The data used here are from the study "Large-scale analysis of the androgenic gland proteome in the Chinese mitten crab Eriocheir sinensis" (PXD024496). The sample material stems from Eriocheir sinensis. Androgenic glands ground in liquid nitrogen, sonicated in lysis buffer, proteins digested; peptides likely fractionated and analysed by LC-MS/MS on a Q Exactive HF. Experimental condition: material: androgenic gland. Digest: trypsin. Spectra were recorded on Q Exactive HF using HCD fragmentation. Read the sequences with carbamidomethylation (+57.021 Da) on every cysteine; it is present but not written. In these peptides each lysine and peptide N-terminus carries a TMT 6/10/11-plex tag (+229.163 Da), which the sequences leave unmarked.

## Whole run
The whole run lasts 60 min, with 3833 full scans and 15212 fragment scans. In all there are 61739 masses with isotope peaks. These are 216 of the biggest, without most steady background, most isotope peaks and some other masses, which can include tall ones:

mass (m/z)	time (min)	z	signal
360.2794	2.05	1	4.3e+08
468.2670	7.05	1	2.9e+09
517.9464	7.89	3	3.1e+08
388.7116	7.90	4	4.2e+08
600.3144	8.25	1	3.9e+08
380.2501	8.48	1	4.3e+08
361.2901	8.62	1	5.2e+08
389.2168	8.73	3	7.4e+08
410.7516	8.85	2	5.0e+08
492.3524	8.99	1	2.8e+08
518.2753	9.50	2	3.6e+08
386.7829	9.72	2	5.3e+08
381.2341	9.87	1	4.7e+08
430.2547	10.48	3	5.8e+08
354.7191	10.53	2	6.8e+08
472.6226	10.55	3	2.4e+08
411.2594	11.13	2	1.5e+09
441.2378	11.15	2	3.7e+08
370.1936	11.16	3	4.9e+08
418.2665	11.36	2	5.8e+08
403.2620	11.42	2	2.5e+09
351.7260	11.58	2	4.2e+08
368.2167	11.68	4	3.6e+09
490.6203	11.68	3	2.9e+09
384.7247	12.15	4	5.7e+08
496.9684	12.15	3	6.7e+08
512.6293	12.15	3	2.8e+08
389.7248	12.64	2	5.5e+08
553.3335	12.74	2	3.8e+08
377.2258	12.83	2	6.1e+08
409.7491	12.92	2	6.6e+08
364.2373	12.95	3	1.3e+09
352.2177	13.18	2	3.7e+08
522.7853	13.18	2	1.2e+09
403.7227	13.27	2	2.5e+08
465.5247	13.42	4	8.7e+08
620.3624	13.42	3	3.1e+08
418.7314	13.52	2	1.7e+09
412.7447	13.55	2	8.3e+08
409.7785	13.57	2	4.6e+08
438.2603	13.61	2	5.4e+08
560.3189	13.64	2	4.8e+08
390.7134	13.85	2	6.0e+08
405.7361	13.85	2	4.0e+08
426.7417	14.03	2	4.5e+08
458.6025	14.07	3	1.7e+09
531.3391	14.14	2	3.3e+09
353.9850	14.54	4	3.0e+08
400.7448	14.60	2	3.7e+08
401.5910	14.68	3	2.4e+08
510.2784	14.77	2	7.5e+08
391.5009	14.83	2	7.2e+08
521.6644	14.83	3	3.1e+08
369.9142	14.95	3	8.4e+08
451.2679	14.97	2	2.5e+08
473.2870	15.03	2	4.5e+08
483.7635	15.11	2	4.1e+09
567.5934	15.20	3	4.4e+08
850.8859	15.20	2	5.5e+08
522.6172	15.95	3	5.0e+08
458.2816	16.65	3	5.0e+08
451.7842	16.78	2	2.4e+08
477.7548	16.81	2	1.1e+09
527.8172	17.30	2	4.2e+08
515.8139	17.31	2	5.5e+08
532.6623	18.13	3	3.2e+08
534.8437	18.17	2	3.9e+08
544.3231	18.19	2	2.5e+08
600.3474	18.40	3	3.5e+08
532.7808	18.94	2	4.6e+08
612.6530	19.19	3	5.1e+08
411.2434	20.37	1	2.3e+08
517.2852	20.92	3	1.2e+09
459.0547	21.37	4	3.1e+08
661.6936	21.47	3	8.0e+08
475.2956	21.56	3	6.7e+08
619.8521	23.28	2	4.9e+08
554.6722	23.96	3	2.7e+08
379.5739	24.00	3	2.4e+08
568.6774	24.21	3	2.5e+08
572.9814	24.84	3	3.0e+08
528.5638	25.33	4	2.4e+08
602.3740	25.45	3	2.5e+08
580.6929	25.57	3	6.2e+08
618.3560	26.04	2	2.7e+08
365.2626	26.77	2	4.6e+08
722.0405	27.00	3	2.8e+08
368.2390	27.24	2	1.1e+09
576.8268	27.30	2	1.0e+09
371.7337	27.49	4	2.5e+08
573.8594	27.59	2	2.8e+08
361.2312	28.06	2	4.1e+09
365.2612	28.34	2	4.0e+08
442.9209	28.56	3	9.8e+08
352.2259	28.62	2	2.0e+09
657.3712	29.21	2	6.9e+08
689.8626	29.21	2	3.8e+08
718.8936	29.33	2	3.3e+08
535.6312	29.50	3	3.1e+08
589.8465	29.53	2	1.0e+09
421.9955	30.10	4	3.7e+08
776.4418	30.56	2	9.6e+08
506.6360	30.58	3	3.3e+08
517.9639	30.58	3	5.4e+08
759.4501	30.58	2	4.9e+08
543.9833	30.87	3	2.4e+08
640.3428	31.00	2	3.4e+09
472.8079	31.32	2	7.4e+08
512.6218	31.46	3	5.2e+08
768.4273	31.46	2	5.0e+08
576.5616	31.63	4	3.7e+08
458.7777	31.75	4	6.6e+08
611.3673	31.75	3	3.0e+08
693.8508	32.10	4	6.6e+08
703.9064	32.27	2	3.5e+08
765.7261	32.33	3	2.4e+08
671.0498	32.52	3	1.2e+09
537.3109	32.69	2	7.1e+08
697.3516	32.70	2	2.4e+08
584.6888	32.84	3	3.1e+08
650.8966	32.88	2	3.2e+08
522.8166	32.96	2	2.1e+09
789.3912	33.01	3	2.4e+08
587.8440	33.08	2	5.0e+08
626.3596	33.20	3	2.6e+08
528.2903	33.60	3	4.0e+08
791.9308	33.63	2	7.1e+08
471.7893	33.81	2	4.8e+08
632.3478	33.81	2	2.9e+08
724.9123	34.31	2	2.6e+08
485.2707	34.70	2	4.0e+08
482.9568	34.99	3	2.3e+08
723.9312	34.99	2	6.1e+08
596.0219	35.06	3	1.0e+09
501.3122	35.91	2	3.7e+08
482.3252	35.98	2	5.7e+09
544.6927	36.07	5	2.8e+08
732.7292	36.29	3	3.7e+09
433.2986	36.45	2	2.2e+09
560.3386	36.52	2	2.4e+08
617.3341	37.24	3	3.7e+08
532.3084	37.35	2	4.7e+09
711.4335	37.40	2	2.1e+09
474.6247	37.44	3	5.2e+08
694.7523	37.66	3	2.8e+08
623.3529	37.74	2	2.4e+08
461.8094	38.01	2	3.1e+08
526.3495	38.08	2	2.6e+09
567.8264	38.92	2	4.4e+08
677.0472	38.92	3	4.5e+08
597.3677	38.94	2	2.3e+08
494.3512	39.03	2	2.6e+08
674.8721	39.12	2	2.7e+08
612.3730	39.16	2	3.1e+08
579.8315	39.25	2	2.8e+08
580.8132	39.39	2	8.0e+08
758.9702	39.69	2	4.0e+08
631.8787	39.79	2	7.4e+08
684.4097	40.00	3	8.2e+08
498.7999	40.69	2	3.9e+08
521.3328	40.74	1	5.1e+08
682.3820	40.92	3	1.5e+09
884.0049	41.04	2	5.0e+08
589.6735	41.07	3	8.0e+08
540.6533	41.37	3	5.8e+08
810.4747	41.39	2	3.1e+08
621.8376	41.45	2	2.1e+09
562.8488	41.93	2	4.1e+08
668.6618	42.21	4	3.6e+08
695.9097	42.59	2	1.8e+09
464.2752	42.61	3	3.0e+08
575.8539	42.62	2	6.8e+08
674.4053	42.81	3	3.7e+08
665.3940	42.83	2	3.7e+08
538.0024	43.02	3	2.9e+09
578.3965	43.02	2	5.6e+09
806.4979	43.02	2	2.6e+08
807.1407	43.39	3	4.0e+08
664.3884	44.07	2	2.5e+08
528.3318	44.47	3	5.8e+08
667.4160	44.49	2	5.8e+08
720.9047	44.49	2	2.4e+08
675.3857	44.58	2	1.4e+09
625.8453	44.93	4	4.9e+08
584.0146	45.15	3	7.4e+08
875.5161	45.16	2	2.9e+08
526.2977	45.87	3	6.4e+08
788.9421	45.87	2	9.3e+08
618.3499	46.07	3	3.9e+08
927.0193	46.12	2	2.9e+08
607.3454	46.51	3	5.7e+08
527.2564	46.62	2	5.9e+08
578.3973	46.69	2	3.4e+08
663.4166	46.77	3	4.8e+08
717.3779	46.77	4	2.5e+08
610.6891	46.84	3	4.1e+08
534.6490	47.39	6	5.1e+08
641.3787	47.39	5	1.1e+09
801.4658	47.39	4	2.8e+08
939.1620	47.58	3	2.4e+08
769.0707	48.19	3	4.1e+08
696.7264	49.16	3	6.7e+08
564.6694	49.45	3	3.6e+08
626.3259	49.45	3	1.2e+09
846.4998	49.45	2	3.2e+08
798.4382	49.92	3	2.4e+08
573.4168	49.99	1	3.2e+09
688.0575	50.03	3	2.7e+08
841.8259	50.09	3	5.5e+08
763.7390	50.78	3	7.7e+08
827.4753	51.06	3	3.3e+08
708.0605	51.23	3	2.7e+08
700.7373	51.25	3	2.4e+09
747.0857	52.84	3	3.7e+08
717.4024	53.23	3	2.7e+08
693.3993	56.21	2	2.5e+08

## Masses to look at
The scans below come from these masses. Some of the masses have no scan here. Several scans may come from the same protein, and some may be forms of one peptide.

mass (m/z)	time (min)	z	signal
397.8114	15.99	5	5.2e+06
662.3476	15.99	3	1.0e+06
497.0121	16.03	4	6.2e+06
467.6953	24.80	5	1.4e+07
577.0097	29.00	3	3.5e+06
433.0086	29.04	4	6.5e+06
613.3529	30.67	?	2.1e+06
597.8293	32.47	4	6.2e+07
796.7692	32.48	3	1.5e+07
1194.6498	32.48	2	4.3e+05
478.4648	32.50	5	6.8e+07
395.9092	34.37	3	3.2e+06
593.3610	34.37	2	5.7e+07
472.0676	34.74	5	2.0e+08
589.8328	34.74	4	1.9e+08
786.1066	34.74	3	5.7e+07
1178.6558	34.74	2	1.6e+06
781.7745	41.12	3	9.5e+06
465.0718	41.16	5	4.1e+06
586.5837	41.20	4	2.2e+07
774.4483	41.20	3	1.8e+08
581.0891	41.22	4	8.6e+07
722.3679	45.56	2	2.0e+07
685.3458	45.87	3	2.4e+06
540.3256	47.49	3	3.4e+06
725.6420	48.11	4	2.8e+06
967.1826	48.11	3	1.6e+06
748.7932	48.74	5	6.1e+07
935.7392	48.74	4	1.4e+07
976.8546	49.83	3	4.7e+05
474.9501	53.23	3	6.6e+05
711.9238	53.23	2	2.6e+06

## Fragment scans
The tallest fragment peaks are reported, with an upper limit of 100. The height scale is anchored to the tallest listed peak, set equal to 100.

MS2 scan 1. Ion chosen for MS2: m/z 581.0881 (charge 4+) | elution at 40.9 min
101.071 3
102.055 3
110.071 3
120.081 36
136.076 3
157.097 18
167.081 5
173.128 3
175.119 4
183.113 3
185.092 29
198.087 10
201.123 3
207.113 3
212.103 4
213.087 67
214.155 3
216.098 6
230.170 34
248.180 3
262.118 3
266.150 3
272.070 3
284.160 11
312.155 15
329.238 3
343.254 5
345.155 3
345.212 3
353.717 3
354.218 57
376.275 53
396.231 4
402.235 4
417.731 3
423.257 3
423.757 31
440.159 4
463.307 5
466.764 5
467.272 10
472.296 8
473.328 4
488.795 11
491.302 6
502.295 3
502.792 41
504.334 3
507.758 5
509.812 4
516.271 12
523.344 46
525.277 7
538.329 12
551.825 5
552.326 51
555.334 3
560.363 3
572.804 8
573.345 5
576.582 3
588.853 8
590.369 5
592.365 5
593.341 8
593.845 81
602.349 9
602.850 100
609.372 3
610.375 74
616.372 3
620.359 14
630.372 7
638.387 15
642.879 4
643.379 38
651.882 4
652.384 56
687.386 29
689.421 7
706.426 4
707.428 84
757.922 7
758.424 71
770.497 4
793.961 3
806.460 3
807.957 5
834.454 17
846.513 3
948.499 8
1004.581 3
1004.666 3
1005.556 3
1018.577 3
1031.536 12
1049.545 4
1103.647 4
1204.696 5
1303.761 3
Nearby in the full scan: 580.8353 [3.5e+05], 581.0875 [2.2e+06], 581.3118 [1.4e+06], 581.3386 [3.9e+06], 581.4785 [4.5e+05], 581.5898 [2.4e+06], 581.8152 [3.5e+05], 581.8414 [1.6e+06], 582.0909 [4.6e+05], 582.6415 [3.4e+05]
First choice: SGKDSAVTVPDVPSFK
Match confidence: confident
From: Hemocyanin subunit 6 (K4EJG5, Eriocheir sinensis)
Peaks accounted for: 120.08: imm. F | 157.10: internal PS-CO | 167.08: internal PS-H2O | 173.13: internal VT-CO | 183.11: internal VT-H2O | 185.09: internal PS | 201.12: internal VT | 213.09: internal PD | 230.17: cleaved tag | 266.15: internal VPS-H2O | 284.16: internal VPS | 312.16: internal VPD | 345.21: y4-H2O++ | 354.22: y4++ | 376.28: y1+ | 423.76: b4++ | 467.27: b5++ | 502.79: b6++ | 523.34: y2+ | 552.33: b7++ | 576.58: prec-H2O++++ | 592.37: y3-H2O+ | 593.85: b8-H2O++ | 602.85: b8++ | 610.38: y3+ | 643.38: b9-H2O++ | 652.38: b9++ | 689.42: y4-H2O+ | 707.43: y4+ | 758.42: b11++ | 807.96: b12++ | 846.51: b4+ | 1004.58: b6+ | 1018.58: y7+ | 1103.65: b7+ | 1204.70: b8+ | 1303.76: b9+

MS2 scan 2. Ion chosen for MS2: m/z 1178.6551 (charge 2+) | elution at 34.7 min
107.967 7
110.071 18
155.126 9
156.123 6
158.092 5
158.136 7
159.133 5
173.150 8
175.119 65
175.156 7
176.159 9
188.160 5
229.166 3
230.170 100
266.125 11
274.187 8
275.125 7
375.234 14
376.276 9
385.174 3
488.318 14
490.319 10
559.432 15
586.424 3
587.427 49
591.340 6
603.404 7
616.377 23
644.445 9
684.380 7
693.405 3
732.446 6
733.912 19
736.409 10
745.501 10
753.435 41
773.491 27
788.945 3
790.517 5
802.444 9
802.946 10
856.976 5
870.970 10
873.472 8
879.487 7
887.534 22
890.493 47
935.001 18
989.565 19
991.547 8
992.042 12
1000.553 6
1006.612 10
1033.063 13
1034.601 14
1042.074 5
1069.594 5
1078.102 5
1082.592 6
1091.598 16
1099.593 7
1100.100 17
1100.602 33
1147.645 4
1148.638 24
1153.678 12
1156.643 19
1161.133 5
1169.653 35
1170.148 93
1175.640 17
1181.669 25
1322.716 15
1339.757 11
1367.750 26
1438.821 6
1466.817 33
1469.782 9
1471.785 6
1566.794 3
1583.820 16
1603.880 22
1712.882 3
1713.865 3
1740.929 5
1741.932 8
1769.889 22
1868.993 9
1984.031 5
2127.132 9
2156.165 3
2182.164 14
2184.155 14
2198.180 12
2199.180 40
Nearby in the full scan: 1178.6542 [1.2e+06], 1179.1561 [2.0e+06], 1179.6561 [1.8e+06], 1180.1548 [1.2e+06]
First choice: KGENFFWVHHQLTVR
Match confidence: confident
From: Hemocyanin subunit 6 (K4EJG5, Eriocheir sinensis)
Peaks accounted for: 110.07: imm. H | 158.09: y1-NH3+ | 175.12: y1+ | 230.17: cleaved tag | 266.13: internal HQ | 274.19: y2+ | 275.13: internal HH | 375.23: y3+ | 488.32: y4+ | 559.43: a1+ | 587.43: b1+ | 616.38: y5+ | 644.45: b2+ | 684.38: b7++ | 733.91: b8++ | 736.41: y6-NH3+ | 745.50: a3+ | 753.44: y6+ | 773.49: b3+ | 802.44: b9++ | 802.95: b9++ 13C | 870.97: b10++ | 873.47: y7-NH3+ | 887.53: b4+ | 890.49: y7+ | 935.00: b11++ | 989.57: y8+ | 991.55: b12++ | 992.04: b12++ 13C | 1006.61: a5+ | 1033.06: b13-H2O++ | 1034.60: b5+ | 1042.07: b13++ | 1082.59: b14-H2O++ | 1091.60: b14++ | 1153.68: a6+ | 1169.65: prec-H2O++ | 1170.15: prec-NH3++ | 1175.64: y9+ | 1181.67: b6+ | 1322.72: y10+ | 1339.76: a7+ | 1367.75: b7+ | 1438.82: a8+ | 1466.82: b8+ | 1469.78: y11+ | 1566.79: y12-NH3+ | 1583.82: y12+ | 1603.88: b9+ | 1740.93: b10+ | 1741.93: b10+ 13C | 1769.89: y14+ | 1868.99: b11+

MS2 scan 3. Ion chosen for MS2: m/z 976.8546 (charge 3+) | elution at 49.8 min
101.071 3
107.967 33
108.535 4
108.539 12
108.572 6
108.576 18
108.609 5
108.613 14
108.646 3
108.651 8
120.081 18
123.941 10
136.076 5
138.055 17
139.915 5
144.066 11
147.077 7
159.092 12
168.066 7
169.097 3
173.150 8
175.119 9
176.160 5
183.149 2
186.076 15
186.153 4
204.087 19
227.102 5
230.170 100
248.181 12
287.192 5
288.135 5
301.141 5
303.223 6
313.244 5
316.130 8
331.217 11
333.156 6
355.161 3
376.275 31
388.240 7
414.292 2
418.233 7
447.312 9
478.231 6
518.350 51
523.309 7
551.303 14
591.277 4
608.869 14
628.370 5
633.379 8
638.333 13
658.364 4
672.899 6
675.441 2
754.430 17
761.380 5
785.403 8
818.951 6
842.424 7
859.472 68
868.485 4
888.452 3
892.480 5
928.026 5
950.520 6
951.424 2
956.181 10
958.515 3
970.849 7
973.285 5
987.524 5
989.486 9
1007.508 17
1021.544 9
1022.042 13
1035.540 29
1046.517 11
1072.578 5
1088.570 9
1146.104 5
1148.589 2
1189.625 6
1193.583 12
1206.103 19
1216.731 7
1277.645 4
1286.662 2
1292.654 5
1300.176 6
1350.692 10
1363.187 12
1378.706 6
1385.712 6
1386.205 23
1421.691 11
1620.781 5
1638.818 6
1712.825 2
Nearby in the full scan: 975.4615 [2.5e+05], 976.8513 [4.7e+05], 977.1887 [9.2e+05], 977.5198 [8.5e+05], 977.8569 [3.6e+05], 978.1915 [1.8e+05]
First choice: TGYSFGFGFVEYQKPEDAAK
Match confidence: confident
From: Sex-lethal (Sxl1, V9PP85, Eriocheir sinensis)
Peaks accounted for: 101.07: imm. Q | 120.08: imm. F | 136.08: imm. Y | 227.10: internal PE | 230.17: cleaved tag | 303.22: a1+ | 331.22: b1+ | 376.28: y1+ | 388.24: b2+ | 447.31: y2+ | 518.35: y3+ | 523.31: a3+ | 551.30: b3+ | 608.87: y7++ | 633.38: y4+ | 638.33: b4+ | 672.90: y8++ | 754.43: y9++ | 785.40: b5+ | 818.95: y10++ | 842.42: b6+ | 859.47: y6+ | 868.49: y11++ | 970.85: prec-H2O+++ | 989.49: b7+ | 1035.54: b14++ | 1046.52: b8+ | 1072.58: y15++ | 1146.10: y16++ | 1148.59: b16++ | 1189.63: y17++ | 1193.58: b9+ | 1206.10: b17++ | 1216.73: y7+ | 1292.65: b10+ | 1421.69: b11+ | 1712.83: b13+

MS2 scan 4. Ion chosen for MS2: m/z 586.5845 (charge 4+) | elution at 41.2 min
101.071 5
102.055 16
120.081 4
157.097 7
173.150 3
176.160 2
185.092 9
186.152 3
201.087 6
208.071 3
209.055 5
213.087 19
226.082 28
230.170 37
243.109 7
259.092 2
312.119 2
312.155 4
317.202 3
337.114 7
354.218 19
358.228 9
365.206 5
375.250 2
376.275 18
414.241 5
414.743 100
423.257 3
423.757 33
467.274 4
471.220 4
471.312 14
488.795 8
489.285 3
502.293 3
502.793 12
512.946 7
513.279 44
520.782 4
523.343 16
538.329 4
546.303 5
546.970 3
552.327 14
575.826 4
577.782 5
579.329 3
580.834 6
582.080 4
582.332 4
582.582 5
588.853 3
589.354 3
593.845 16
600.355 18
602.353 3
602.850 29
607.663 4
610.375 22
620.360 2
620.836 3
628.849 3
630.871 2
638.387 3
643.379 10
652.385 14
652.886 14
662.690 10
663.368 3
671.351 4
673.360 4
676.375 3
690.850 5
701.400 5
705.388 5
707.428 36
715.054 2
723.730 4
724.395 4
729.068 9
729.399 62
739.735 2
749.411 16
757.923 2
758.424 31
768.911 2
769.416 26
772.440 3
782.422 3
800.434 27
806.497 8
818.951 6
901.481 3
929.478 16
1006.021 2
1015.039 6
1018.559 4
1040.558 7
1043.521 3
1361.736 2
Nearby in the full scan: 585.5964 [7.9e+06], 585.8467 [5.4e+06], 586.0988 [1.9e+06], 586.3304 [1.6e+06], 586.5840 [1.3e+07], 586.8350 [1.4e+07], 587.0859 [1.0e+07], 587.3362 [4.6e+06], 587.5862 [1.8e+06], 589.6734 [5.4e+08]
Relative to scan 1, the neutral mass is about 21.99 Da heavier. Shared peaks include scan 1's b7++, b8++, b9++, y1+, y2+, y3+, y4+ and y4++. Shifted by that mass, divided by the ion's charge: scan 1's b11++ to 769.42, b12++ to 818.95, y7+ to 1040.56.
First choice: SGKDSAVTVPDVPSFK, carrying a sodium ion in place of a proton (+21.982 Da) at an undetermined site
Match confidence: fairly confident
From: Hemocyanin subunit 6 (K4EJG5, Eriocheir sinensis)
Peaks accounted for: 120.08: imm. F | 230.17: cleaved tag | 317.20: b1+ | 354.22: y4++ | 376.28: y1+ | 423.76: b4++ | 467.27: b5++ | 502.79: b6++ | 520.78: y7++ | 523.34: y2+ | 552.33: b7++ | 582.08: prec-H2O++++ | 582.33: prec-NH3++++ | 582.58: prec-NH3++++ 13C | 593.85: b8-H2O++ | 602.85: b8++ | 610.38: y3+ | 620.84: y9++ | 643.38: b9-H2O++ | 652.39: b9++ | 652.89: b9++ 13C | 676.38: y15+++ | 707.43: y4+ | 749.41: y12++ | 769.42: b11++ | 806.50: y5+ | 818.95: b12++ | 1040.56: y7+

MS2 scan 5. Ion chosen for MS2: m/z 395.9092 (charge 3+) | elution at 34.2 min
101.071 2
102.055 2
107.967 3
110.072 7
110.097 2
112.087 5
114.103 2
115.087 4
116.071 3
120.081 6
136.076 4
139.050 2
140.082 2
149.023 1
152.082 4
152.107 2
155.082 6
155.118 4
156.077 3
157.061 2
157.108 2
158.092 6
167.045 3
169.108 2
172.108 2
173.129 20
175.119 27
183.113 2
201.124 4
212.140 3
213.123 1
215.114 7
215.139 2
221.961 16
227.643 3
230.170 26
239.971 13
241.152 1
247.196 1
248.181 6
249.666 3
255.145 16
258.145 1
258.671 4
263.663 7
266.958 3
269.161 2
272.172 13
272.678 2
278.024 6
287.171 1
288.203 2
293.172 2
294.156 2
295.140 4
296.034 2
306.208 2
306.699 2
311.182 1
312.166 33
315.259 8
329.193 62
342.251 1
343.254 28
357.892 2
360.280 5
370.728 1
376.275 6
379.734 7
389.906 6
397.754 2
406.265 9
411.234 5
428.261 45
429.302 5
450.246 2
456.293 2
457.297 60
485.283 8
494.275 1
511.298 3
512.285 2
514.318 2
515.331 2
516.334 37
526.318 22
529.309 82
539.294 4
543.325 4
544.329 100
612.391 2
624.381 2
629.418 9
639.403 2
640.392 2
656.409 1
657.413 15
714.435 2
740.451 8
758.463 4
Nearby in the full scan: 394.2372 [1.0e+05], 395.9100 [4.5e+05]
First choice: LNSLTVGPR
Match confidence: confident
From: Catalase (I6LKQ4, Eriocheir sinensis)
Peaks accounted for: 112.09: imm. R-NH3 | 155.08: internal GP | 157.11: y1-H2O+ | 158.09: y1-NH3+ | 173.13: internal SL-CO | 175.12: y1+ | 183.11: internal SL-H2O | 201.12: internal SL | 215.14: internal LT | 230.17: cleaved tag | 255.15: y2-NH3+ | 258.15: internal TVG | 272.17: y2+ | 311.18: y3-H2O+ | 312.17: y3-NH3+ | 315.26: a1+ | 329.19: y3+ | 343.25: b1+ | 389.91: prec-H2O+++ | 411.23: y4-NH3+ | 428.26: y4+ | 429.30: a2+ | 457.30: b2+ | 511.30: y5-H2O+ | 512.29: y5-NH3+ | 516.33: a3+ | 526.32: b3-H2O+ | 529.31: y5+ | 544.33: b3+ | 624.38: y6-H2O+ | 629.42: a4+ | 639.40: b4-H2O+ | 640.39: b4-NH3+ | 657.41: b4+ | 740.45: b5-H2O+ | 758.46: b5+

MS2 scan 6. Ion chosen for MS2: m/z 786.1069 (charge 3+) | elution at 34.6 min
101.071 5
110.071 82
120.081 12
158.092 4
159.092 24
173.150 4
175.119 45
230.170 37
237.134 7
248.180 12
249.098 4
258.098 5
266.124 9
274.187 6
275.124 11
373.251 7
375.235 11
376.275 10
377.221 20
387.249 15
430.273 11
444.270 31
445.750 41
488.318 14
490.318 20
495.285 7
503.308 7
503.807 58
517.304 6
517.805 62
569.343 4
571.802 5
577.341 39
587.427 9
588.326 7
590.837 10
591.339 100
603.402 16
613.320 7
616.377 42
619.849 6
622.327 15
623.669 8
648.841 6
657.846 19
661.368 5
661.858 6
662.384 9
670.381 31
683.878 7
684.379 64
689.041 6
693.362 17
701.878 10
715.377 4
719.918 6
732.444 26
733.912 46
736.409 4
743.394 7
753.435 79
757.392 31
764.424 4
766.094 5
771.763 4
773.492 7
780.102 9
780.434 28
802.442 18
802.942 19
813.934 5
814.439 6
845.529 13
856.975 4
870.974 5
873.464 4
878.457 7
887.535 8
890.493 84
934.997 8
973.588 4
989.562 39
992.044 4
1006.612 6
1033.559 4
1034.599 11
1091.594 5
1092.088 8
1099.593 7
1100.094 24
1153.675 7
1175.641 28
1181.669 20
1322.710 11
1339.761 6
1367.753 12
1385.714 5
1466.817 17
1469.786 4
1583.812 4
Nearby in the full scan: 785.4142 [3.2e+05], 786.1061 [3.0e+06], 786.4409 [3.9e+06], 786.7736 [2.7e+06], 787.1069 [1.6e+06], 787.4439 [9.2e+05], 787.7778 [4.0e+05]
Same neutral mass as scan 2, in a different charge state and at about the same time. Recurring here: that scan's y5+, y6+, y7+, y8+, y9+, y10+, y11+ and y12+.
First choice: KGENFFWVHHQLTVR
Match confidence: confident
From: Hemocyanin subunit 6 (K4EJG5, Eriocheir sinensis)
Peaks accounted for: 101.07: imm. Q | 110.07: imm. H | 120.08: imm. F | 158.09: y1-NH3+ | 159.09: imm. W | 175.12: y1+ | 230.17: cleaved tag | 237.13: internal VH | 266.12: internal HQ | 274.19: y2+ | 275.12: internal HH | 375.24: y3+ | 377.22: y6++ | 387.25: b3++ | 444.27: b4++ | 445.75: y7++ | 488.32: y4+ | 495.29: y8++ | 517.81: b5++ | 587.43: b1+ | 588.33: y9++ | 591.34: b6++ | 616.38: y5+ | 661.86: y10++ | 684.38: b7++ | 733.91: b8++ | 736.41: y6-NH3+ | 753.44: y6+ | 773.49: b3+ | 780.10: prec-H2O+++ | 780.43: prec-NH3+++ | 802.44: b9++ | 802.94: b9++ 13C | 870.97: b10++ | 873.46: y7-NH3+ | 887.54: b4+ | 890.49: y7+ | 935.00: b11++ | 989.56: y8+ | 1006.61: a5+ | 1033.56: b13-NH3++ | 1034.60: b5+ | 1091.59: b14++ | 1092.09: b14++ 13C | 1153.68: a6+ | 1175.64: y9+ | 1181.67: b6+ | 1322.71: y10+ | 1339.76: a7+ | 1367.75: b7+ | 1466.82: b8+ | 1469.79: y11+ | 1583.81: y12+

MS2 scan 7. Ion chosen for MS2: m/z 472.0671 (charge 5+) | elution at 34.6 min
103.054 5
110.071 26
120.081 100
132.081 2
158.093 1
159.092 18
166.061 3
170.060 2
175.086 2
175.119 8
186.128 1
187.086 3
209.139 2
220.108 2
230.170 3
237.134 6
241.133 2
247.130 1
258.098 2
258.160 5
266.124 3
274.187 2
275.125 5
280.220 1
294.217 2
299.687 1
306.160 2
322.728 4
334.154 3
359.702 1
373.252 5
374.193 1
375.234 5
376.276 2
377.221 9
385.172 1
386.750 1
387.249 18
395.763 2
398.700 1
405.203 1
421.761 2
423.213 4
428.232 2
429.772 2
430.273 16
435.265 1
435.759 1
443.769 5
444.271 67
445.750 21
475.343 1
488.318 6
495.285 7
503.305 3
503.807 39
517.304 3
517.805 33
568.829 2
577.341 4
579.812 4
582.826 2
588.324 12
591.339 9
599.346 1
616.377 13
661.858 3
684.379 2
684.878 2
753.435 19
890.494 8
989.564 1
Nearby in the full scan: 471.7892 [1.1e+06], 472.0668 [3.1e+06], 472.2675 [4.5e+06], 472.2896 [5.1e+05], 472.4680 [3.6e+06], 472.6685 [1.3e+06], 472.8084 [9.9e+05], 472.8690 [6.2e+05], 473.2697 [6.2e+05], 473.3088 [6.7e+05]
Same neutral mass as scan 6, at another charge and at about the same time. Recurring here: that scan's y6+, y6++, y7+, y7++, y8+, y8++, y9++ and y10++.
First choice: KGENFFWVHHQLTVR
Match confidence: confident
From: Hemocyanin subunit 6 (K4EJG5, Eriocheir sinensis)
Peaks accounted for: 110.07: imm. H | 120.08: imm. F | 158.09: y1-NH3+ | 159.09: imm. W | 175.12: y1+ | 209.14: internal VH-CO | 230.17: cleaved tag | 237.13: internal VH | 247.13: internal HH-CO | 266.12: internal HQ | 274.19: y2+ | 275.13: internal HH | 294.22: b1++ | 299.69: y5-H2O++ | 306.16: internal FW-CO | 322.73: b2++ | 334.15: internal FW | 374.19: internal VHH | 375.23: y3+ | 377.22: y6++ | 387.25: b3++ | 423.21: internal WVH | 435.27: b4-H2O++ | 435.76: b4-NH3++ | 444.27: b4++ | 445.75: y7++ | 488.32: y4+ | 495.29: y8++ | 517.81: b5++ | 579.81: y9-NH3++ | 582.83: b6-NH3++ | 588.32: y9++ | 591.34: b6++ | 599.35: y5-NH3+ | 616.38: y5+ | 661.86: y10++ | 684.38: b7++ | 684.88: b7++ 13C | 753.44: y6+ | 890.49: y7+ | 989.56: y8+

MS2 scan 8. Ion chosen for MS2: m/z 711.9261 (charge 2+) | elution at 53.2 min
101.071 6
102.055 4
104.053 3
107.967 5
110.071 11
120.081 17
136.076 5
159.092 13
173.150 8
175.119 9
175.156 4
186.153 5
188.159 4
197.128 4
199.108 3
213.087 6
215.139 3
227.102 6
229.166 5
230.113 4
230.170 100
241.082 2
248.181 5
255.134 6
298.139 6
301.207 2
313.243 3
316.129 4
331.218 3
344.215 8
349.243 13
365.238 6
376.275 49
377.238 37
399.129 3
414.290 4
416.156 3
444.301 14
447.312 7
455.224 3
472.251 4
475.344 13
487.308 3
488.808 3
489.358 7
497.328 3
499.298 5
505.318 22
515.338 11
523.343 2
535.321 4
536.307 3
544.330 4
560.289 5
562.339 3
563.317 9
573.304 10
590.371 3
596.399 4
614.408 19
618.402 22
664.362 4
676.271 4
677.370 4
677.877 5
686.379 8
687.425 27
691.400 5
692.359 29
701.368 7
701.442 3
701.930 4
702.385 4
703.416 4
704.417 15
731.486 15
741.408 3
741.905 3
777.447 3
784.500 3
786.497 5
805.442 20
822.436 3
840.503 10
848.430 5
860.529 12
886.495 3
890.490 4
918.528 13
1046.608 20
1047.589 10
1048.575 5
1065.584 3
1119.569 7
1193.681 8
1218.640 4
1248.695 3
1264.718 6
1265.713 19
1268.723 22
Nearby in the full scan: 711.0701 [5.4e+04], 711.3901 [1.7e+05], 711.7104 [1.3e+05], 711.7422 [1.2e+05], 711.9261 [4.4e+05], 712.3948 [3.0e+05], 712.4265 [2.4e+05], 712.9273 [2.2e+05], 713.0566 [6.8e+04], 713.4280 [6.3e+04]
First choice: FWEIIEK
Match confidence: confident
From: acetate--CoA ligase (A0A6G5N4L6, Eriocheir sinensis)
Peaks accounted for: 102.06: imm. E | 120.08: imm. F | 159.09: imm. W | 230.17: cleaved tag | 349.24: a1+ | 376.28: y1+ | 377.24: b1+ | 487.31: y2-H2O+ | 505.32: y2+ | 535.32: a2+ | 563.32: b2+ | 618.40: y3+ | 664.36: a3+ | 692.36: b3+ | 703.42: prec-NH3++ | 731.49: y4+ | 777.45: a4+ | 805.44: b4+ | 860.53: y5+ | 918.53: b5+ | 1046.61: y6+

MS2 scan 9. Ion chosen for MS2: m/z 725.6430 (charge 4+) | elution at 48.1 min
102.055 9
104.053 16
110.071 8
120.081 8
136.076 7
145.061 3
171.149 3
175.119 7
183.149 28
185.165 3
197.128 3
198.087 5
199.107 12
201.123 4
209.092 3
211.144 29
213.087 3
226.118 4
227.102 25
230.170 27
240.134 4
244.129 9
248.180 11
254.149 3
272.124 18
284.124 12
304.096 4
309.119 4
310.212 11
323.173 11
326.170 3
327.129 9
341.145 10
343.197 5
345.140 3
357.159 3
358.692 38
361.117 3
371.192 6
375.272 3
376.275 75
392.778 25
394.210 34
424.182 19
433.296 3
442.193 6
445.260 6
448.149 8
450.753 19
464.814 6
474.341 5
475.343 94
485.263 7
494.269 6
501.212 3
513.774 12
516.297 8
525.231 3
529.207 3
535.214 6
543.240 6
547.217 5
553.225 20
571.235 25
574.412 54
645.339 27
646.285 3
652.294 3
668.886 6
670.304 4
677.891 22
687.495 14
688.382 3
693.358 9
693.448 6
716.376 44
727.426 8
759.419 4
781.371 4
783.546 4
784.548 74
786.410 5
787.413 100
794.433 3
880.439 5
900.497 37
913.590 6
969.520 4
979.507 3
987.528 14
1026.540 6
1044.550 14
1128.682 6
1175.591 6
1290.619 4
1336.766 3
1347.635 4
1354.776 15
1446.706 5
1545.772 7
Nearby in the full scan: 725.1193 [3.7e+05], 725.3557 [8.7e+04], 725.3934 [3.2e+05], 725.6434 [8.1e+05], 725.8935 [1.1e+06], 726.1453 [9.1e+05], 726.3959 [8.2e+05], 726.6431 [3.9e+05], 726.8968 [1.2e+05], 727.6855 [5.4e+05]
First choice: SQAEAAISGMN(deam)GVVPEGGTEPLVVK
Match confidence: confident
From: Sex-lethal (Sxl1, V9PP85, Eriocheir sinensis)
Peaks accounted for: 102.06: imm. E | 104.05: imm. M | 145.06: internal SG | 183.15: internal PL-CO | 197.13: internal VP | 199.11: internal PE-CO | 201.12: internal IS | 209.09: internal PE-H2O | 211.14: internal PL | 227.10: internal PE | 230.17: cleaved tag | 272.12: internal AEA | 284.12: internal PEG | 304.10: internal GMN(deam) | 310.21: internal PLV | 326.17: internal VPE | 341.15: internal PEGG | 343.20: internal AAIS | 345.14: internal EGGT | 361.12: internal GMN(deam)G | 371.19: internal N(deam)GVV | 376.28: y1+ | 392.78: y5++ | 442.19: internal PEGGT | 445.26: b2+ | 475.34: y2+ | 516.30: b3+ | 571.24: internal PEGGTE | 574.41: y3+ | 645.34: b4+ | 668.89: y11-H2O++ | 677.89: y11++ | 687.50: y4+ | 688.38: a5+ | 716.38: b5+ | 727.43: y12++ | 759.42: a6+ | 784.55: y5+ | 787.41: b6+ | 900.50: b7+ | 913.59: y6+ | 969.52: b8-H2O+ | 987.53: b8+ | 1026.54: b9-H2O+ | 1044.55: b9+ | 1128.68: y9+ | 1175.59: b10+ | 1290.62: b11+ | 1336.77: y11-H2O+ | 1347.64: b12+ | 1354.78: y11+ | 1446.71: b13+ | 1545.77: b14+

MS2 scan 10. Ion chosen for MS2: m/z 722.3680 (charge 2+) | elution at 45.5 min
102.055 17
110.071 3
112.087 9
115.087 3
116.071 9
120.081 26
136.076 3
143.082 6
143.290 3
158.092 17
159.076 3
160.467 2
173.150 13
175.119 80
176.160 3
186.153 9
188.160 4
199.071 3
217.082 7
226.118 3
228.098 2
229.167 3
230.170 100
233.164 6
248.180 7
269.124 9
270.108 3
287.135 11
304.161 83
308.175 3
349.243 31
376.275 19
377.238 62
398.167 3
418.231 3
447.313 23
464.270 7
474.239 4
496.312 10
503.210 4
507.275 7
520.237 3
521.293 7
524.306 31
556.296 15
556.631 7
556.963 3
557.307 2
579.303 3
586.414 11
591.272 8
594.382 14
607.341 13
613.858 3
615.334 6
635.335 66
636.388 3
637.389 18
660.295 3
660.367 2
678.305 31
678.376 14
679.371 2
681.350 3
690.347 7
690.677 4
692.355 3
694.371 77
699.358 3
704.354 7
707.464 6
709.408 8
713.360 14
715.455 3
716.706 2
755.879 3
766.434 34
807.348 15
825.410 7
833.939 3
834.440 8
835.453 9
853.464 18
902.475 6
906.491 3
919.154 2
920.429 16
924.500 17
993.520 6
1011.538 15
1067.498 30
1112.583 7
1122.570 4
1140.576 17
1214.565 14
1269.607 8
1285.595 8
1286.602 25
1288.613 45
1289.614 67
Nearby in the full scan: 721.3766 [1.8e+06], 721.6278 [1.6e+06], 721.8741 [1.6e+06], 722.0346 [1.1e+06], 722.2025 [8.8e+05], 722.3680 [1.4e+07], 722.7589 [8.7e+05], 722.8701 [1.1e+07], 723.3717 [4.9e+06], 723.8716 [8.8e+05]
First choice: FFLESASEER
Match confidence: confident
From: Ferritin (D6MXQ5, Eriocheir sinensis)
Peaks accounted for: 102.06: imm. E | 112.09: imm. R-NH3 | 120.08: imm. F | 158.09: y1-NH3+ | 159.08: internal SA | 175.12: y1+ | 199.07: internal ES-H2O | 217.08: internal ES | 230.17: cleaved tag | 287.14: y2-NH3+ | 304.16: y2+ | 349.24: a1+ | 377.24: b1+ | 496.31: a2+ | 503.21: y4-NH3+ | 520.24: y4+ | 524.31: b2+ | 591.27: y5+ | 637.39: b3+ | 660.30: y6-H2O+ | 678.31: y6+ | 713.36: prec-H2O++ | 766.43: b4+ | 807.35: y7+ | 835.45: b5-H2O+ | 853.46: b5+ | 906.49: b6-H2O+ | 920.43: y8+ | 924.50: b6+ | 993.52: b7-H2O+ | 1011.54: b7+ | 1067.50: y9+ | 1112.58: a8+ | 1122.57: b8-H2O+ | 1140.58: b8+ | 1269.61: b9+

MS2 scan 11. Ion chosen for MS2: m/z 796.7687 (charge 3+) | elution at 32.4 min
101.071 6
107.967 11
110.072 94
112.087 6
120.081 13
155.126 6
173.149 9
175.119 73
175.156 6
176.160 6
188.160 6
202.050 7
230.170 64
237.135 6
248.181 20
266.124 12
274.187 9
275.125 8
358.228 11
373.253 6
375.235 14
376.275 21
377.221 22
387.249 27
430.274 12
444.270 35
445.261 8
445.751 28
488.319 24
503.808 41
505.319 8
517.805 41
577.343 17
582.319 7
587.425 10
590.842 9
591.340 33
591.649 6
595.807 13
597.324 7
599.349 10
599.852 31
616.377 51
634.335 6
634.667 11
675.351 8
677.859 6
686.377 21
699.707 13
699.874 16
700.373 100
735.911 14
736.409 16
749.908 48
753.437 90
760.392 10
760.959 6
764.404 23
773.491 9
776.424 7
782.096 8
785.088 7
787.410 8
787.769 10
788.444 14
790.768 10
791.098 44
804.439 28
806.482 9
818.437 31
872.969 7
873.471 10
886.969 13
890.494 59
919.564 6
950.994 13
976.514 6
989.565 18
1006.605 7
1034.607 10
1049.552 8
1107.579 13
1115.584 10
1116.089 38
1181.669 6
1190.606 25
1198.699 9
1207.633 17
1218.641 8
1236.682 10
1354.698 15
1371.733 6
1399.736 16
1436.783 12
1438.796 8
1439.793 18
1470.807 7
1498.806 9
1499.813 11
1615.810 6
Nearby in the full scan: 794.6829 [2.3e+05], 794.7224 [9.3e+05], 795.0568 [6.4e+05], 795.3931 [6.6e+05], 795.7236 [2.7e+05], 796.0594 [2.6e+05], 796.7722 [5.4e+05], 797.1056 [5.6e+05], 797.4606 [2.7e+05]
Relative to scan 7, the neutral mass is about 31.99 Da heavier. Recurring here: that scan's y3+, y4+, y5+, y6+, y6++, y7+, y7++ and y8+. Moved by the same mass, divided by the ion's charge: scan 7's b7++ to 700.37, y10++ to 677.86.
First choice: KGENFFW(diox)VHHQLTVR
Match confidence: fairly confident
From: Hemocyanin subunit 6 (K4EJG5, Eriocheir sinensis)
Peaks accounted for: 101.07: imm. Q | 110.07: imm. H | 112.09: imm. R-NH3 | 120.08: imm. F | 175.12: y1+ | 230.17: cleaved tag | 237.14: internal VH | 266.12: internal HQ | 274.19: y2+ | 275.13: internal HH | 375.24: y3+ | 377.22: y6++ | 387.25: b3++ | 444.27: b4++ | 445.75: y7++ | 488.32: y4+ | 517.81: b5++ | 587.43: b1+ | 591.34: b6++ | 595.81: y9-NH3++ | 599.35: y5-NH3+ | 616.38: y5+ | 677.86: y10++ | 700.37: b7++ | 736.41: y6-NH3+ | 749.91: b8++ | 753.44: y6+ | 773.49: b3+ | 790.77: prec-H2O+++ | 791.10: prec-NH3+++ | 818.44: b9++ | 873.47: y7-NH3+ | 886.97: b10++ | 890.49: y7+ | 950.99: b11++ | 989.57: y8+ | 1006.61: a5+ | 1034.61: b5+ | 1049.55: b13-NH3++ | 1181.67: b6+ | 1190.61: y9-NH3+ | 1207.63: y9+ | 1354.70: y10+ | 1399.74: b7+ | 1470.81: a8+ | 1498.81: b8+ | 1499.81: b8+ 13C | 1615.81: y12+

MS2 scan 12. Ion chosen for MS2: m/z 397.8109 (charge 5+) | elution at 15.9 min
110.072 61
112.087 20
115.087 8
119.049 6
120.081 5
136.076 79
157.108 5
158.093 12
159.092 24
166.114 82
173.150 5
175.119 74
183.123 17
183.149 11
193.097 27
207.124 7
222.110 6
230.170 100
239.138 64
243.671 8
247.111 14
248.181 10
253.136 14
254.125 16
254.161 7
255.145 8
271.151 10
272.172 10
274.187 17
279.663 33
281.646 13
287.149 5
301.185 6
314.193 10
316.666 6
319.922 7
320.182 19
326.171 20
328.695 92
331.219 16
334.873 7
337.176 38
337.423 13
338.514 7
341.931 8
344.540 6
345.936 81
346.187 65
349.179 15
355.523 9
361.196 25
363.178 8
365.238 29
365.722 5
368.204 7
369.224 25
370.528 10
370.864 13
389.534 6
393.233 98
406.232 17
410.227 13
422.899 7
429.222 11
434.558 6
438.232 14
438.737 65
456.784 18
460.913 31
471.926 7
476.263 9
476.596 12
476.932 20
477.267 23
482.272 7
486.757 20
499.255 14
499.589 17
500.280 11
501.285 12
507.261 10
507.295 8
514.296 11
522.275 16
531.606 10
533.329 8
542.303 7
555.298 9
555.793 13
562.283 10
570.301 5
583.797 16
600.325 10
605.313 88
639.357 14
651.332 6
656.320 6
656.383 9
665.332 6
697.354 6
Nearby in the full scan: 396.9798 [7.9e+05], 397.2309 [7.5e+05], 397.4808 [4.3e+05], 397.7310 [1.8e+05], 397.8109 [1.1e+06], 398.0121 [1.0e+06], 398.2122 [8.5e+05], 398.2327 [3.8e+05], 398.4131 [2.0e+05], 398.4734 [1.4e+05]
First choice: YPDNRPHGYPLDRR
Match confidence: confident
From: Hemocyanin subunit 6 (K4EJG5, Eriocheir sinensis)
Peaks accounted for: 110.07: imm. H | 112.09: imm. R-NH3 | 136.08: imm. Y | 157.11: y1-H2O+ | 158.09: y1-NH3+ | 166.11: y2++ | 175.12: y1+ | 230.17: cleaved tag | 254.16: internal RP | 271.15: internal NR | 314.19: y2-NH3+ | 320.18: y5-NH3++ | 326.17: internal PLD | 328.70: y5++ | 331.22: y2+ | 338.51: y8+++ | 365.24: a1+ | 368.20: internal NRP | 370.53: b7+++ | 370.86: y9+++ | 389.53: b8+++ | 393.23: b1+ | 410.23: y6++ | 422.90: y10+++ | 429.22: y3-NH3+ | 438.23: b5++ | 438.74: y7++ | 460.91: y11+++ | 482.27: internal PLDR | 486.76: b6++ | 499.26: y12+++ | 499.59: y12+++ 13C | 531.61: y13+++ | 542.30: y4-NH3+ | 555.79: y9++ | 583.80: b8++ | 605.31: b3+ | 639.36: y5-NH3+ | 656.32: b9-H2O++ | 656.38: y5+ | 665.33: b9++

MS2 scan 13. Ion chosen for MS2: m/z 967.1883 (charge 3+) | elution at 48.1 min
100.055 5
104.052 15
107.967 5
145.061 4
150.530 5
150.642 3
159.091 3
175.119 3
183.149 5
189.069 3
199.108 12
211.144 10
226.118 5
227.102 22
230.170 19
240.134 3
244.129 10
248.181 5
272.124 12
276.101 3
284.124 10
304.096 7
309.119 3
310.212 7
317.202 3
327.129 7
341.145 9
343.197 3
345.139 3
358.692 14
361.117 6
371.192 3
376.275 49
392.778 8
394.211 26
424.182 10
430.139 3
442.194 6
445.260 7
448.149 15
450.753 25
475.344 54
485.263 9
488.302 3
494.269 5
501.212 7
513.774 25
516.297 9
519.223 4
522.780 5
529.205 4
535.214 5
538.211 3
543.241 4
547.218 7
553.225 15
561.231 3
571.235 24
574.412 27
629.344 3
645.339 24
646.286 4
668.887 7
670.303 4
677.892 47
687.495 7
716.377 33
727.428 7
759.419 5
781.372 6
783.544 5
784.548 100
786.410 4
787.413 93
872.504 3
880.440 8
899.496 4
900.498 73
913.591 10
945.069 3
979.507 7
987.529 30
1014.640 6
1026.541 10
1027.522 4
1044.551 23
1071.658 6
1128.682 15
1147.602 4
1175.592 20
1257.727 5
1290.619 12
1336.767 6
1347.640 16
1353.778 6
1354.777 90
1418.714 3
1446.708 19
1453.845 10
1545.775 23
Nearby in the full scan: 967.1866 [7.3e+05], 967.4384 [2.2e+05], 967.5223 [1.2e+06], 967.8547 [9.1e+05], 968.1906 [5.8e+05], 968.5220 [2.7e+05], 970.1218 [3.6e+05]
The same neutral mass as scan 9, in a different charge state and at about the same time. The peaks in common include scan 9's y4+, y5+, y5++, y6+, y9+, y11+, y11++ and y12++.
First choice: SQAEAAISGMN(deam)GVVPEGGTEPLVVK
Match confidence: confident
From: Sex-lethal (Sxl1, V9PP85, Eriocheir sinensis)
Peaks accounted for: 104.05: imm. M | 145.06: internal SG | 183.15: internal PL-CO | 189.07: internal GM | 199.11: internal PE-CO | 211.14: internal PL | 227.10: internal PE | 230.17: cleaved tag | 272.12: internal AEA | 276.10: internal SGM | 284.12: internal PEG | 304.10: internal GMN(deam) | 310.21: internal PLV | 317.20: b1+ | 341.15: internal PEGG | 343.20: internal AAIS | 345.14: internal EGGT | 361.12: internal GMN(deam)G | 371.19: internal N(deam)GVV | 376.28: y1+ | 392.78: y5++ | 442.19: internal PEGGT | 445.26: b2+ | 475.34: y2+ | 488.30: a3+ | 516.30: b3+ | 571.24: internal PEGGTE | 574.41: y3+ | 645.34: b4+ | 668.89: y11-H2O++ | 677.89: y11++ | 687.50: y4+ | 716.38: b5+ | 727.43: y12++ | 759.42: a6+ | 784.55: y5+ | 787.41: b6+ | 872.50: a7+ | 900.50: b7+ | 913.59: y6+ | 987.53: b8+ | 1014.64: y7+ | 1026.54: b9-H2O+ | 1027.52: b9-NH3+ | 1044.55: b9+ | 1071.66: y8+ | 1128.68: y9+ | 1147.60: a10+ | 1175.59: b10+ | 1257.73: y10+ | 1290.62: b11+ | 1336.77: y11-H2O+ | 1347.64: b12+ | 1354.78: y11+ | 1418.71: a13+ | 1446.71: b13+ | 1453.85: y12+ | 1545.78: b14+

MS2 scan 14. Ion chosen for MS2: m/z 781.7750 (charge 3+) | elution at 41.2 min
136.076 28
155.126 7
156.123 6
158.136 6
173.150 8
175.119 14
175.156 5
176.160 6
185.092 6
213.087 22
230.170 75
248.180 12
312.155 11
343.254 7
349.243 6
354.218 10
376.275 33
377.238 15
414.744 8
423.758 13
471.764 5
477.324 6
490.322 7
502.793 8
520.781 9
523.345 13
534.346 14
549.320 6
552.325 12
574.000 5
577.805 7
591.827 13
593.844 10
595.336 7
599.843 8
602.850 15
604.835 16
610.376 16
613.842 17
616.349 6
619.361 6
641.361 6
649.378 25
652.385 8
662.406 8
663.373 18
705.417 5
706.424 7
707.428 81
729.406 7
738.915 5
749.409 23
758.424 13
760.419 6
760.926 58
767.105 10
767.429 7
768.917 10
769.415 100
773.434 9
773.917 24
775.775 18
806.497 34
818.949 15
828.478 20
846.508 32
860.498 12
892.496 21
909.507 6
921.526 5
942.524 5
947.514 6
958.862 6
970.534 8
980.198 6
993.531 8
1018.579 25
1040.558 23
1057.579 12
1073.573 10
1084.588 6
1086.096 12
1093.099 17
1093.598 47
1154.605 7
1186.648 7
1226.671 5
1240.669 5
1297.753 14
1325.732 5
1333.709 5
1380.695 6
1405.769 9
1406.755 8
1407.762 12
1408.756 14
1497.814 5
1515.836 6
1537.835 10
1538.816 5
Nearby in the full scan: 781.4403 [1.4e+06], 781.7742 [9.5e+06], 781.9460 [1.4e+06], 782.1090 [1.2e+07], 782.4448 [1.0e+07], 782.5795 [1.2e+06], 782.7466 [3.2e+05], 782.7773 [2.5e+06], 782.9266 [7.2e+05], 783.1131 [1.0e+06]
Same neutral mass and time as scan 4, whose y2+, y3+, y4+, y4++, y5+, y7+, y7++ and y12++ are here too. So this is probably the same peptide, though this scan can't settle it alone.
First choice: no confident match

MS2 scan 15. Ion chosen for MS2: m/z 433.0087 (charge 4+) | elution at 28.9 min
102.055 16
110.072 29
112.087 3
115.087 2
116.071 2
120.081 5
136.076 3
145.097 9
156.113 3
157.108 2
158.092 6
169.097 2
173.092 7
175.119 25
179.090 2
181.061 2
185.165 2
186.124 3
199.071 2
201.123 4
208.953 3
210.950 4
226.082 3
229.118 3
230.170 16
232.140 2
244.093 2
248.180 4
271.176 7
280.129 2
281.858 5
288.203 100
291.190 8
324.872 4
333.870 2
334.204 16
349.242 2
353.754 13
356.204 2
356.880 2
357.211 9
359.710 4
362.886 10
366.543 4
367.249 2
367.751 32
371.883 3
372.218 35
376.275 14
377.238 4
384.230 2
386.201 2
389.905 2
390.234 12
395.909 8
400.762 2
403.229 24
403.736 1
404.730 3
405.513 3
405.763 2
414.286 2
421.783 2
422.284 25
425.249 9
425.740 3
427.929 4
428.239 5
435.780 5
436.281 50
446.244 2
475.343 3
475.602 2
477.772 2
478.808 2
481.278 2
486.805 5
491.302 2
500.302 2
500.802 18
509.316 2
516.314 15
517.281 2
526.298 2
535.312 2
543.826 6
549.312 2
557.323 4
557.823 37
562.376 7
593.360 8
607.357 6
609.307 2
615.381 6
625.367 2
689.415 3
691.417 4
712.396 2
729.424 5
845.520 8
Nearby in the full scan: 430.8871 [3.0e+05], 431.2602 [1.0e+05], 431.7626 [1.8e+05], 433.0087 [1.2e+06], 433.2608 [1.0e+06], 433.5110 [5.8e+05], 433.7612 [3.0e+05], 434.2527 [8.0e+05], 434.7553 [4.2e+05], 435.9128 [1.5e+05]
First choice: FKHENVIDIR
Match confidence: confident
From: Mitogen-activated protein kinase (J9PCW7, Eriocheir sinensis)
Peaks accounted for: 102.06: imm. E | 110.07: imm. H | 112.09: imm. R-NH3 | 120.08: imm. F | 157.11: y1-H2O+ | 158.09: y1-NH3+ | 175.12: y1+ | 201.12: internal ID-CO | 226.08: internal EN-H2O | 229.12: internal ID | 230.17: cleaved tag | 244.09: internal EN | 271.18: y2-NH3+ | 288.20: y2+ | 291.19: b3+++ | 334.20: b4+++ | 349.24: a1+ | 367.75: b2++ | 372.22: b5+++ | 377.24: b1+ | 386.20: y3-NH3+ | 403.23: y3+ | 436.28: b3++ | 481.28: b8+++ | 500.80: b4++ | 516.31: y4+ | 549.31: b5-NH3++ | 557.82: b5++ | 607.36: b6++ | 615.38: y5+ | 712.40: y6-NH3+ | 729.42: y6+

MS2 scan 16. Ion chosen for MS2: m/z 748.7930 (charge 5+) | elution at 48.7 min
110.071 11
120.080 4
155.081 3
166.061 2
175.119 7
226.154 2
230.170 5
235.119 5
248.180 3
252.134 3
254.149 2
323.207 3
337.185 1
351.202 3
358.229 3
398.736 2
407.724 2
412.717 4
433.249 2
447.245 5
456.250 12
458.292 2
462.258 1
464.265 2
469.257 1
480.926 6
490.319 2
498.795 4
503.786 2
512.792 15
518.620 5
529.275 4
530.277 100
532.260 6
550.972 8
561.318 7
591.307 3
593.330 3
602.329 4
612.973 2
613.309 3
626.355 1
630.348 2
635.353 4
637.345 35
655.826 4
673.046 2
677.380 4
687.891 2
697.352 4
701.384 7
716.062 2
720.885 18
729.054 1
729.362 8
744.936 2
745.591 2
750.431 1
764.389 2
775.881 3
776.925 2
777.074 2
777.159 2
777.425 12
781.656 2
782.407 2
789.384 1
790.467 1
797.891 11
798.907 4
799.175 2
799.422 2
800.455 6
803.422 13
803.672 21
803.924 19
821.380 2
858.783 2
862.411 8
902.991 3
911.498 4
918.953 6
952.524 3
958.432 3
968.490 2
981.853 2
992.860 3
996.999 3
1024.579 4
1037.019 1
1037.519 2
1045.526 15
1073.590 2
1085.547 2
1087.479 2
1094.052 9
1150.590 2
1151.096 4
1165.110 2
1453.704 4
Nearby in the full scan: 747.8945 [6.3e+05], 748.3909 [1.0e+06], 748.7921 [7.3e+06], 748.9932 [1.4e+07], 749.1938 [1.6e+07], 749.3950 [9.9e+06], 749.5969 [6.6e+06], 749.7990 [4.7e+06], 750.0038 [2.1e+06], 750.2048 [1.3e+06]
First choice: QGDPHGKFDLPPGVLEHFETATRDPAFFR
Match confidence: confident
From: Hemocyanin subunit 6 (K4EJG5, Eriocheir sinensis)
Peaks accounted for: 110.07: imm. H | 120.08: imm. F | 155.08: internal PG | 175.12: y1+ | 230.17: cleaved tag | 235.12: internal PH | 252.13: internal PPG | 254.15: internal PGV | 351.20: internal PPGV | 358.23: b1+ | 469.26: y3+ | 480.93: b9+++ | 518.62: b10+++ | 530.28: b3+ | 532.26: y13+++ | 550.97: b11+++ | 591.31: y10++ | 593.33: internal PPGVLE | 602.33: b13+++ | 612.97: y15+++ | 613.31: y15+++ 13C | 635.35: b14+++ | 637.35: y5+ | 655.83: y11++ | 673.05: b15+++ | 677.38: internal GKFD | 697.35: y18+++ | 716.06: b16+++ | 720.89: b9++ | 729.36: y12++ | 764.39: b5+ | 777.43: b10++ | 789.38: y13-NH3++ | 797.89: y13++ | 862.41: y14++ | 902.99: b13++ | 911.50: internal PHGKFD | 918.95: y15++ | 952.52: b14++ | 968.49: y16++ | 992.86: y24+++ | 997.00: y17++ | 1037.02: y18-NH3++ | 1037.52: y18-NH3++ 13C | 1045.53: y18++ | 1073.59: b16++ | 1085.55: y19-NH3++ | 1094.05: y19++ | 1150.59: y20++ | 1151.10: y20++ 13C

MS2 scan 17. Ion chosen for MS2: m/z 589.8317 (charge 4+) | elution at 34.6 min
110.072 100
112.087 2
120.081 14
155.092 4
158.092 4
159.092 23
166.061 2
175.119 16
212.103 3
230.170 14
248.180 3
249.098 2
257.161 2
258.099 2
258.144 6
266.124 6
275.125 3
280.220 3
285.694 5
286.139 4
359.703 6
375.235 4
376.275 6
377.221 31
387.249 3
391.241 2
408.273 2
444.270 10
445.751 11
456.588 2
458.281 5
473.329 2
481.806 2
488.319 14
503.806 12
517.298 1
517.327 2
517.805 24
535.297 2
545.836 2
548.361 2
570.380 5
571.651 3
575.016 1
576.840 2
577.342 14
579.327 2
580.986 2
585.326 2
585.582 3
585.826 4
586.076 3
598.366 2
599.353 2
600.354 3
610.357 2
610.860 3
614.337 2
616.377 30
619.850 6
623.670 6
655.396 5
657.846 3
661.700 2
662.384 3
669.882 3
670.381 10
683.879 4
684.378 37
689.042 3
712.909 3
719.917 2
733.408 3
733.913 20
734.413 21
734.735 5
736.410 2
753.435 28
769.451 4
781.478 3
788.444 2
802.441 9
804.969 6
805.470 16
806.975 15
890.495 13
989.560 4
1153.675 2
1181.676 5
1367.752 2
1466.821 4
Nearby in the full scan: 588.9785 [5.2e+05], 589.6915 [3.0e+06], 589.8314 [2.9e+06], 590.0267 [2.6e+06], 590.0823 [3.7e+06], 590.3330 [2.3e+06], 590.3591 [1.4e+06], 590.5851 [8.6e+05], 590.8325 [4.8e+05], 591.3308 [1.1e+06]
Same neutral mass as scan 6, in a different charge state and at about the same time. The peaks in common include that scan's y3+, y4+, y5+, y6+, y6++, y7+, y7++ and y8+.
First choice: KGENFFWVHHQLTVR
Match confidence: confident
From: Hemocyanin subunit 6 (K4EJG5, Eriocheir sinensis)
Peaks accounted for: 110.07: imm. H | 112.09: imm. R-NH3 | 120.08: imm. F | 158.09: y1-NH3+ | 159.09: imm. W | 175.12: y1+ | 230.17: cleaved tag | 257.16: y2-NH3+ | 266.12: internal HQ | 275.13: internal HH | 375.24: y3+ | 377.22: y6++ | 387.25: b3++ | 444.27: b4++ | 445.75: y7++ | 488.32: y4+ | 517.81: b5++ | 535.30: b9+++ | 580.99: b10+++ | 585.33: prec-H2O++++ | 585.58: prec-H2O++++ 13C | 598.37: y5-H2O+ | 599.35: y5-NH3+ | 616.38: y5+ | 623.67: b11+++ | 684.38: b7++ | 733.91: b8++ | 734.41: b8++ 13C | 736.41: y6-NH3+ | 753.44: y6+ | 802.44: b9++ | 890.50: y7+ | 989.56: y8+ | 1153.68: a6+ | 1181.68: b6+ | 1367.75: b7+ | 1466.82: b8+

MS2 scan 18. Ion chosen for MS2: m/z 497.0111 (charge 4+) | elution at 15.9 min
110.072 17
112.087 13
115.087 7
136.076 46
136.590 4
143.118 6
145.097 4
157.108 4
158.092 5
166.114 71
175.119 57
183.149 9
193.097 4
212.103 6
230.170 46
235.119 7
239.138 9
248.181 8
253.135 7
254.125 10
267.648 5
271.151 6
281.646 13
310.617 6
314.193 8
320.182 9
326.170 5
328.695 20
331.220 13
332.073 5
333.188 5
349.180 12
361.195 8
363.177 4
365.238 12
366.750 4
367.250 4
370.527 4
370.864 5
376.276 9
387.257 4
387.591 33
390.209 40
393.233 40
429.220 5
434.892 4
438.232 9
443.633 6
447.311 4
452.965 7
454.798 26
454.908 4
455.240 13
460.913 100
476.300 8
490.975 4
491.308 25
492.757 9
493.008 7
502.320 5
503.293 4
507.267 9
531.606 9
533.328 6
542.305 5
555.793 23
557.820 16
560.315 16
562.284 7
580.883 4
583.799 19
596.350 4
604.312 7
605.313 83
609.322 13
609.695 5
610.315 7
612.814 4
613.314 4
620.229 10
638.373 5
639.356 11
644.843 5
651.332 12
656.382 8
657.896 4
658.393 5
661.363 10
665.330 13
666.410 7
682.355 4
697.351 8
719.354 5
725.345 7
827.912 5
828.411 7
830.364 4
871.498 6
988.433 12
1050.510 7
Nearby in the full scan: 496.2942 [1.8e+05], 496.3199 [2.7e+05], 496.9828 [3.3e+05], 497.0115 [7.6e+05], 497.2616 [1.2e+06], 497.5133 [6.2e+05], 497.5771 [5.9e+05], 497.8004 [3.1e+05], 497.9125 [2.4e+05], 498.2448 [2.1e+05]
The same neutral mass as scan 12, at another charge and at about the same time. The peaks in common include scan 12's y2+, y2++, y5+, y5++, y9++, y9+++, y11+++ and y13+++.
First choice: YPDNRPHGYPLDRR
Match confidence: confident
From: Hemocyanin subunit 6 (K4EJG5, Eriocheir sinensis)
Peaks accounted for: 110.07: imm. H | 112.09: imm. R-NH3 | 136.08: imm. Y | 157.11: y1-H2O+ | 158.09: y1-NH3+ | 166.11: y2++ | 175.12: y1+ | 230.17: cleaved tag | 235.12: internal PH | 271.15: internal NR | 314.19: y2-NH3+ | 320.18: y5-NH3++ | 326.17: internal PLD | 328.70: y5++ | 331.22: y2+ | 365.24: a1+ | 370.53: b7+++ | 370.86: y9+++ | 393.23: b1+ | 429.22: y3-NH3+ | 438.23: b5++ | 460.91: y11+++ | 492.76: prec-NH3++++ | 493.01: prec-NH3++++ 13C | 507.27: y8++ | 531.61: y13+++ | 542.31: y4-NH3+ | 555.79: y9++ | 583.80: b8++ | 604.31: b13+++ | 605.31: b3+ | 638.37: y5-H2O+ | 639.36: y5-NH3+ | 656.38: y5+ | 665.33: b9++ | 682.36: y11-NH3++ | 719.35: b4+ | 827.91: b12++ | 828.41: b12++ 13C

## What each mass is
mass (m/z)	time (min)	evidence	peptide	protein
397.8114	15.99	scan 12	YPDNRPHGYPLDRR	Hemocyanin subunit 6 (K4EJG5)
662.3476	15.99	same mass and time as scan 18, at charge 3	YPDNRPHGYPLDRR	Hemocyanin subunit 6 (K4EJG5)
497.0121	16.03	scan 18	YPDNRPHGYPLDRR	Hemocyanin subunit 6 (K4EJG5)
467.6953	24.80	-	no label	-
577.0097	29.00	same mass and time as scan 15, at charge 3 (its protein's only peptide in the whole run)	FKHENVIDIR	Mitogen-activated protein kinase (J9PCW7) (rests on one peptide)
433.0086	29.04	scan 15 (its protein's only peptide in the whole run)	FKHENVIDIR	Mitogen-activated protein kinase (J9PCW7) (rests on one peptide)
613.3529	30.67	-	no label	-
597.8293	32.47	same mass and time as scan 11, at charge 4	KGENFFW(diox)VHHQLTVR	Hemocyanin subunit 6 (K4EJG5)
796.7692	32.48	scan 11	KGENFFW(diox)VHHQLTVR	Hemocyanin subunit 6 (K4EJG5)
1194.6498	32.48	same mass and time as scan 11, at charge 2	KGENFFW(diox)VHHQLTVR	Hemocyanin subunit 6 (K4EJG5)
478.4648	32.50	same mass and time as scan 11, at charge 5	KGENFFW(diox)VHHQLTVR	Hemocyanin subunit 6 (K4EJG5)
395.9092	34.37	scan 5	LNSLTVGPR	Catalase (I6LKQ4)
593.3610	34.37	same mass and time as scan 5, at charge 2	LNSLTVGPR	Catalase (I6LKQ4)
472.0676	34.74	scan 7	KGENFFWVHHQLTVR	Hemocyanin subunit 6 (K4EJG5)
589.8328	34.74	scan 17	KGENFFWVHHQLTVR	Hemocyanin subunit 6 (K4EJG5)
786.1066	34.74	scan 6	KGENFFWVHHQLTVR	Hemocyanin subunit 6 (K4EJG5)
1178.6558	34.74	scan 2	KGENFFWVHHQLTVR	Hemocyanin subunit 6 (K4EJG5)
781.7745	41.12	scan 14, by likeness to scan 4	SGKDSAVTVPDVPSFK plus a sodium ion in place of a proton (+21.982 Da), site not determined	Hemocyanin subunit 6 (K4EJG5)
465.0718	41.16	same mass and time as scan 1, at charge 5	SGKDSAVTVPDVPSFK	Hemocyanin subunit 6 (K4EJG5)
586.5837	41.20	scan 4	SGKDSAVTVPDVPSFK with a sodium ion in place of a proton (+21.982 Da); the site is not settled	Hemocyanin subunit 6 (K4EJG5)
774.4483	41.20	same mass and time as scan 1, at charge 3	SGKDSAVTVPDVPSFK	Hemocyanin subunit 6 (K4EJG5)
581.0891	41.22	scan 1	SGKDSAVTVPDVPSFK	Hemocyanin subunit 6 (K4EJG5)
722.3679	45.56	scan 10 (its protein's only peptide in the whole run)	FFLESASEER	Ferritin (D6MXQ5) (rests on one peptide)
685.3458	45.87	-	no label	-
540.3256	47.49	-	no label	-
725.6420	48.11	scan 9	SQAEAAISGMN(deam)GVVPEGGTEPLVVK	Sxl1
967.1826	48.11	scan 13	SQAEAAISGMN(deam)GVVPEGGTEPLVVK	Sxl1
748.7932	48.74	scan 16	QGDPHGKFDLPPGVLEHFETATRDPAFFR	Hemocyanin subunit 6 (K4EJG5)
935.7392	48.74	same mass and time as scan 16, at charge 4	QGDPHGKFDLPPGVLEHFETATRDPAFFR	Hemocyanin subunit 6 (K4EJG5)
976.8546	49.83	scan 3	TGYSFGFGFVEYQKPEDAAK	Sxl1
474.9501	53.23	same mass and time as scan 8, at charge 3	FWEIIEK	acetate--CoA ligase (A0A6G5N4L6)
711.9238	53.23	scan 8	FWEIIEK	acetate--CoA ligase (A0A6G5N4L6)

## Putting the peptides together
- Scans 1, 2, 4, 6, 7, 11, 12, 16, 17 and 18: 4 peptides of Hemocyanin subunit 6 (K4EJG5, Eriocheir sinensis). These scans cover residues 251-265, 389-417, 557-572 and 649-662 of its 688 residues.
- Scans 3, 9 and 13: 2 peptides of Sex-lethal (Sxl1, V9PP85, Eriocheir sinensis). These scans cover residues 56-75 and 157-181 of its 245 residues.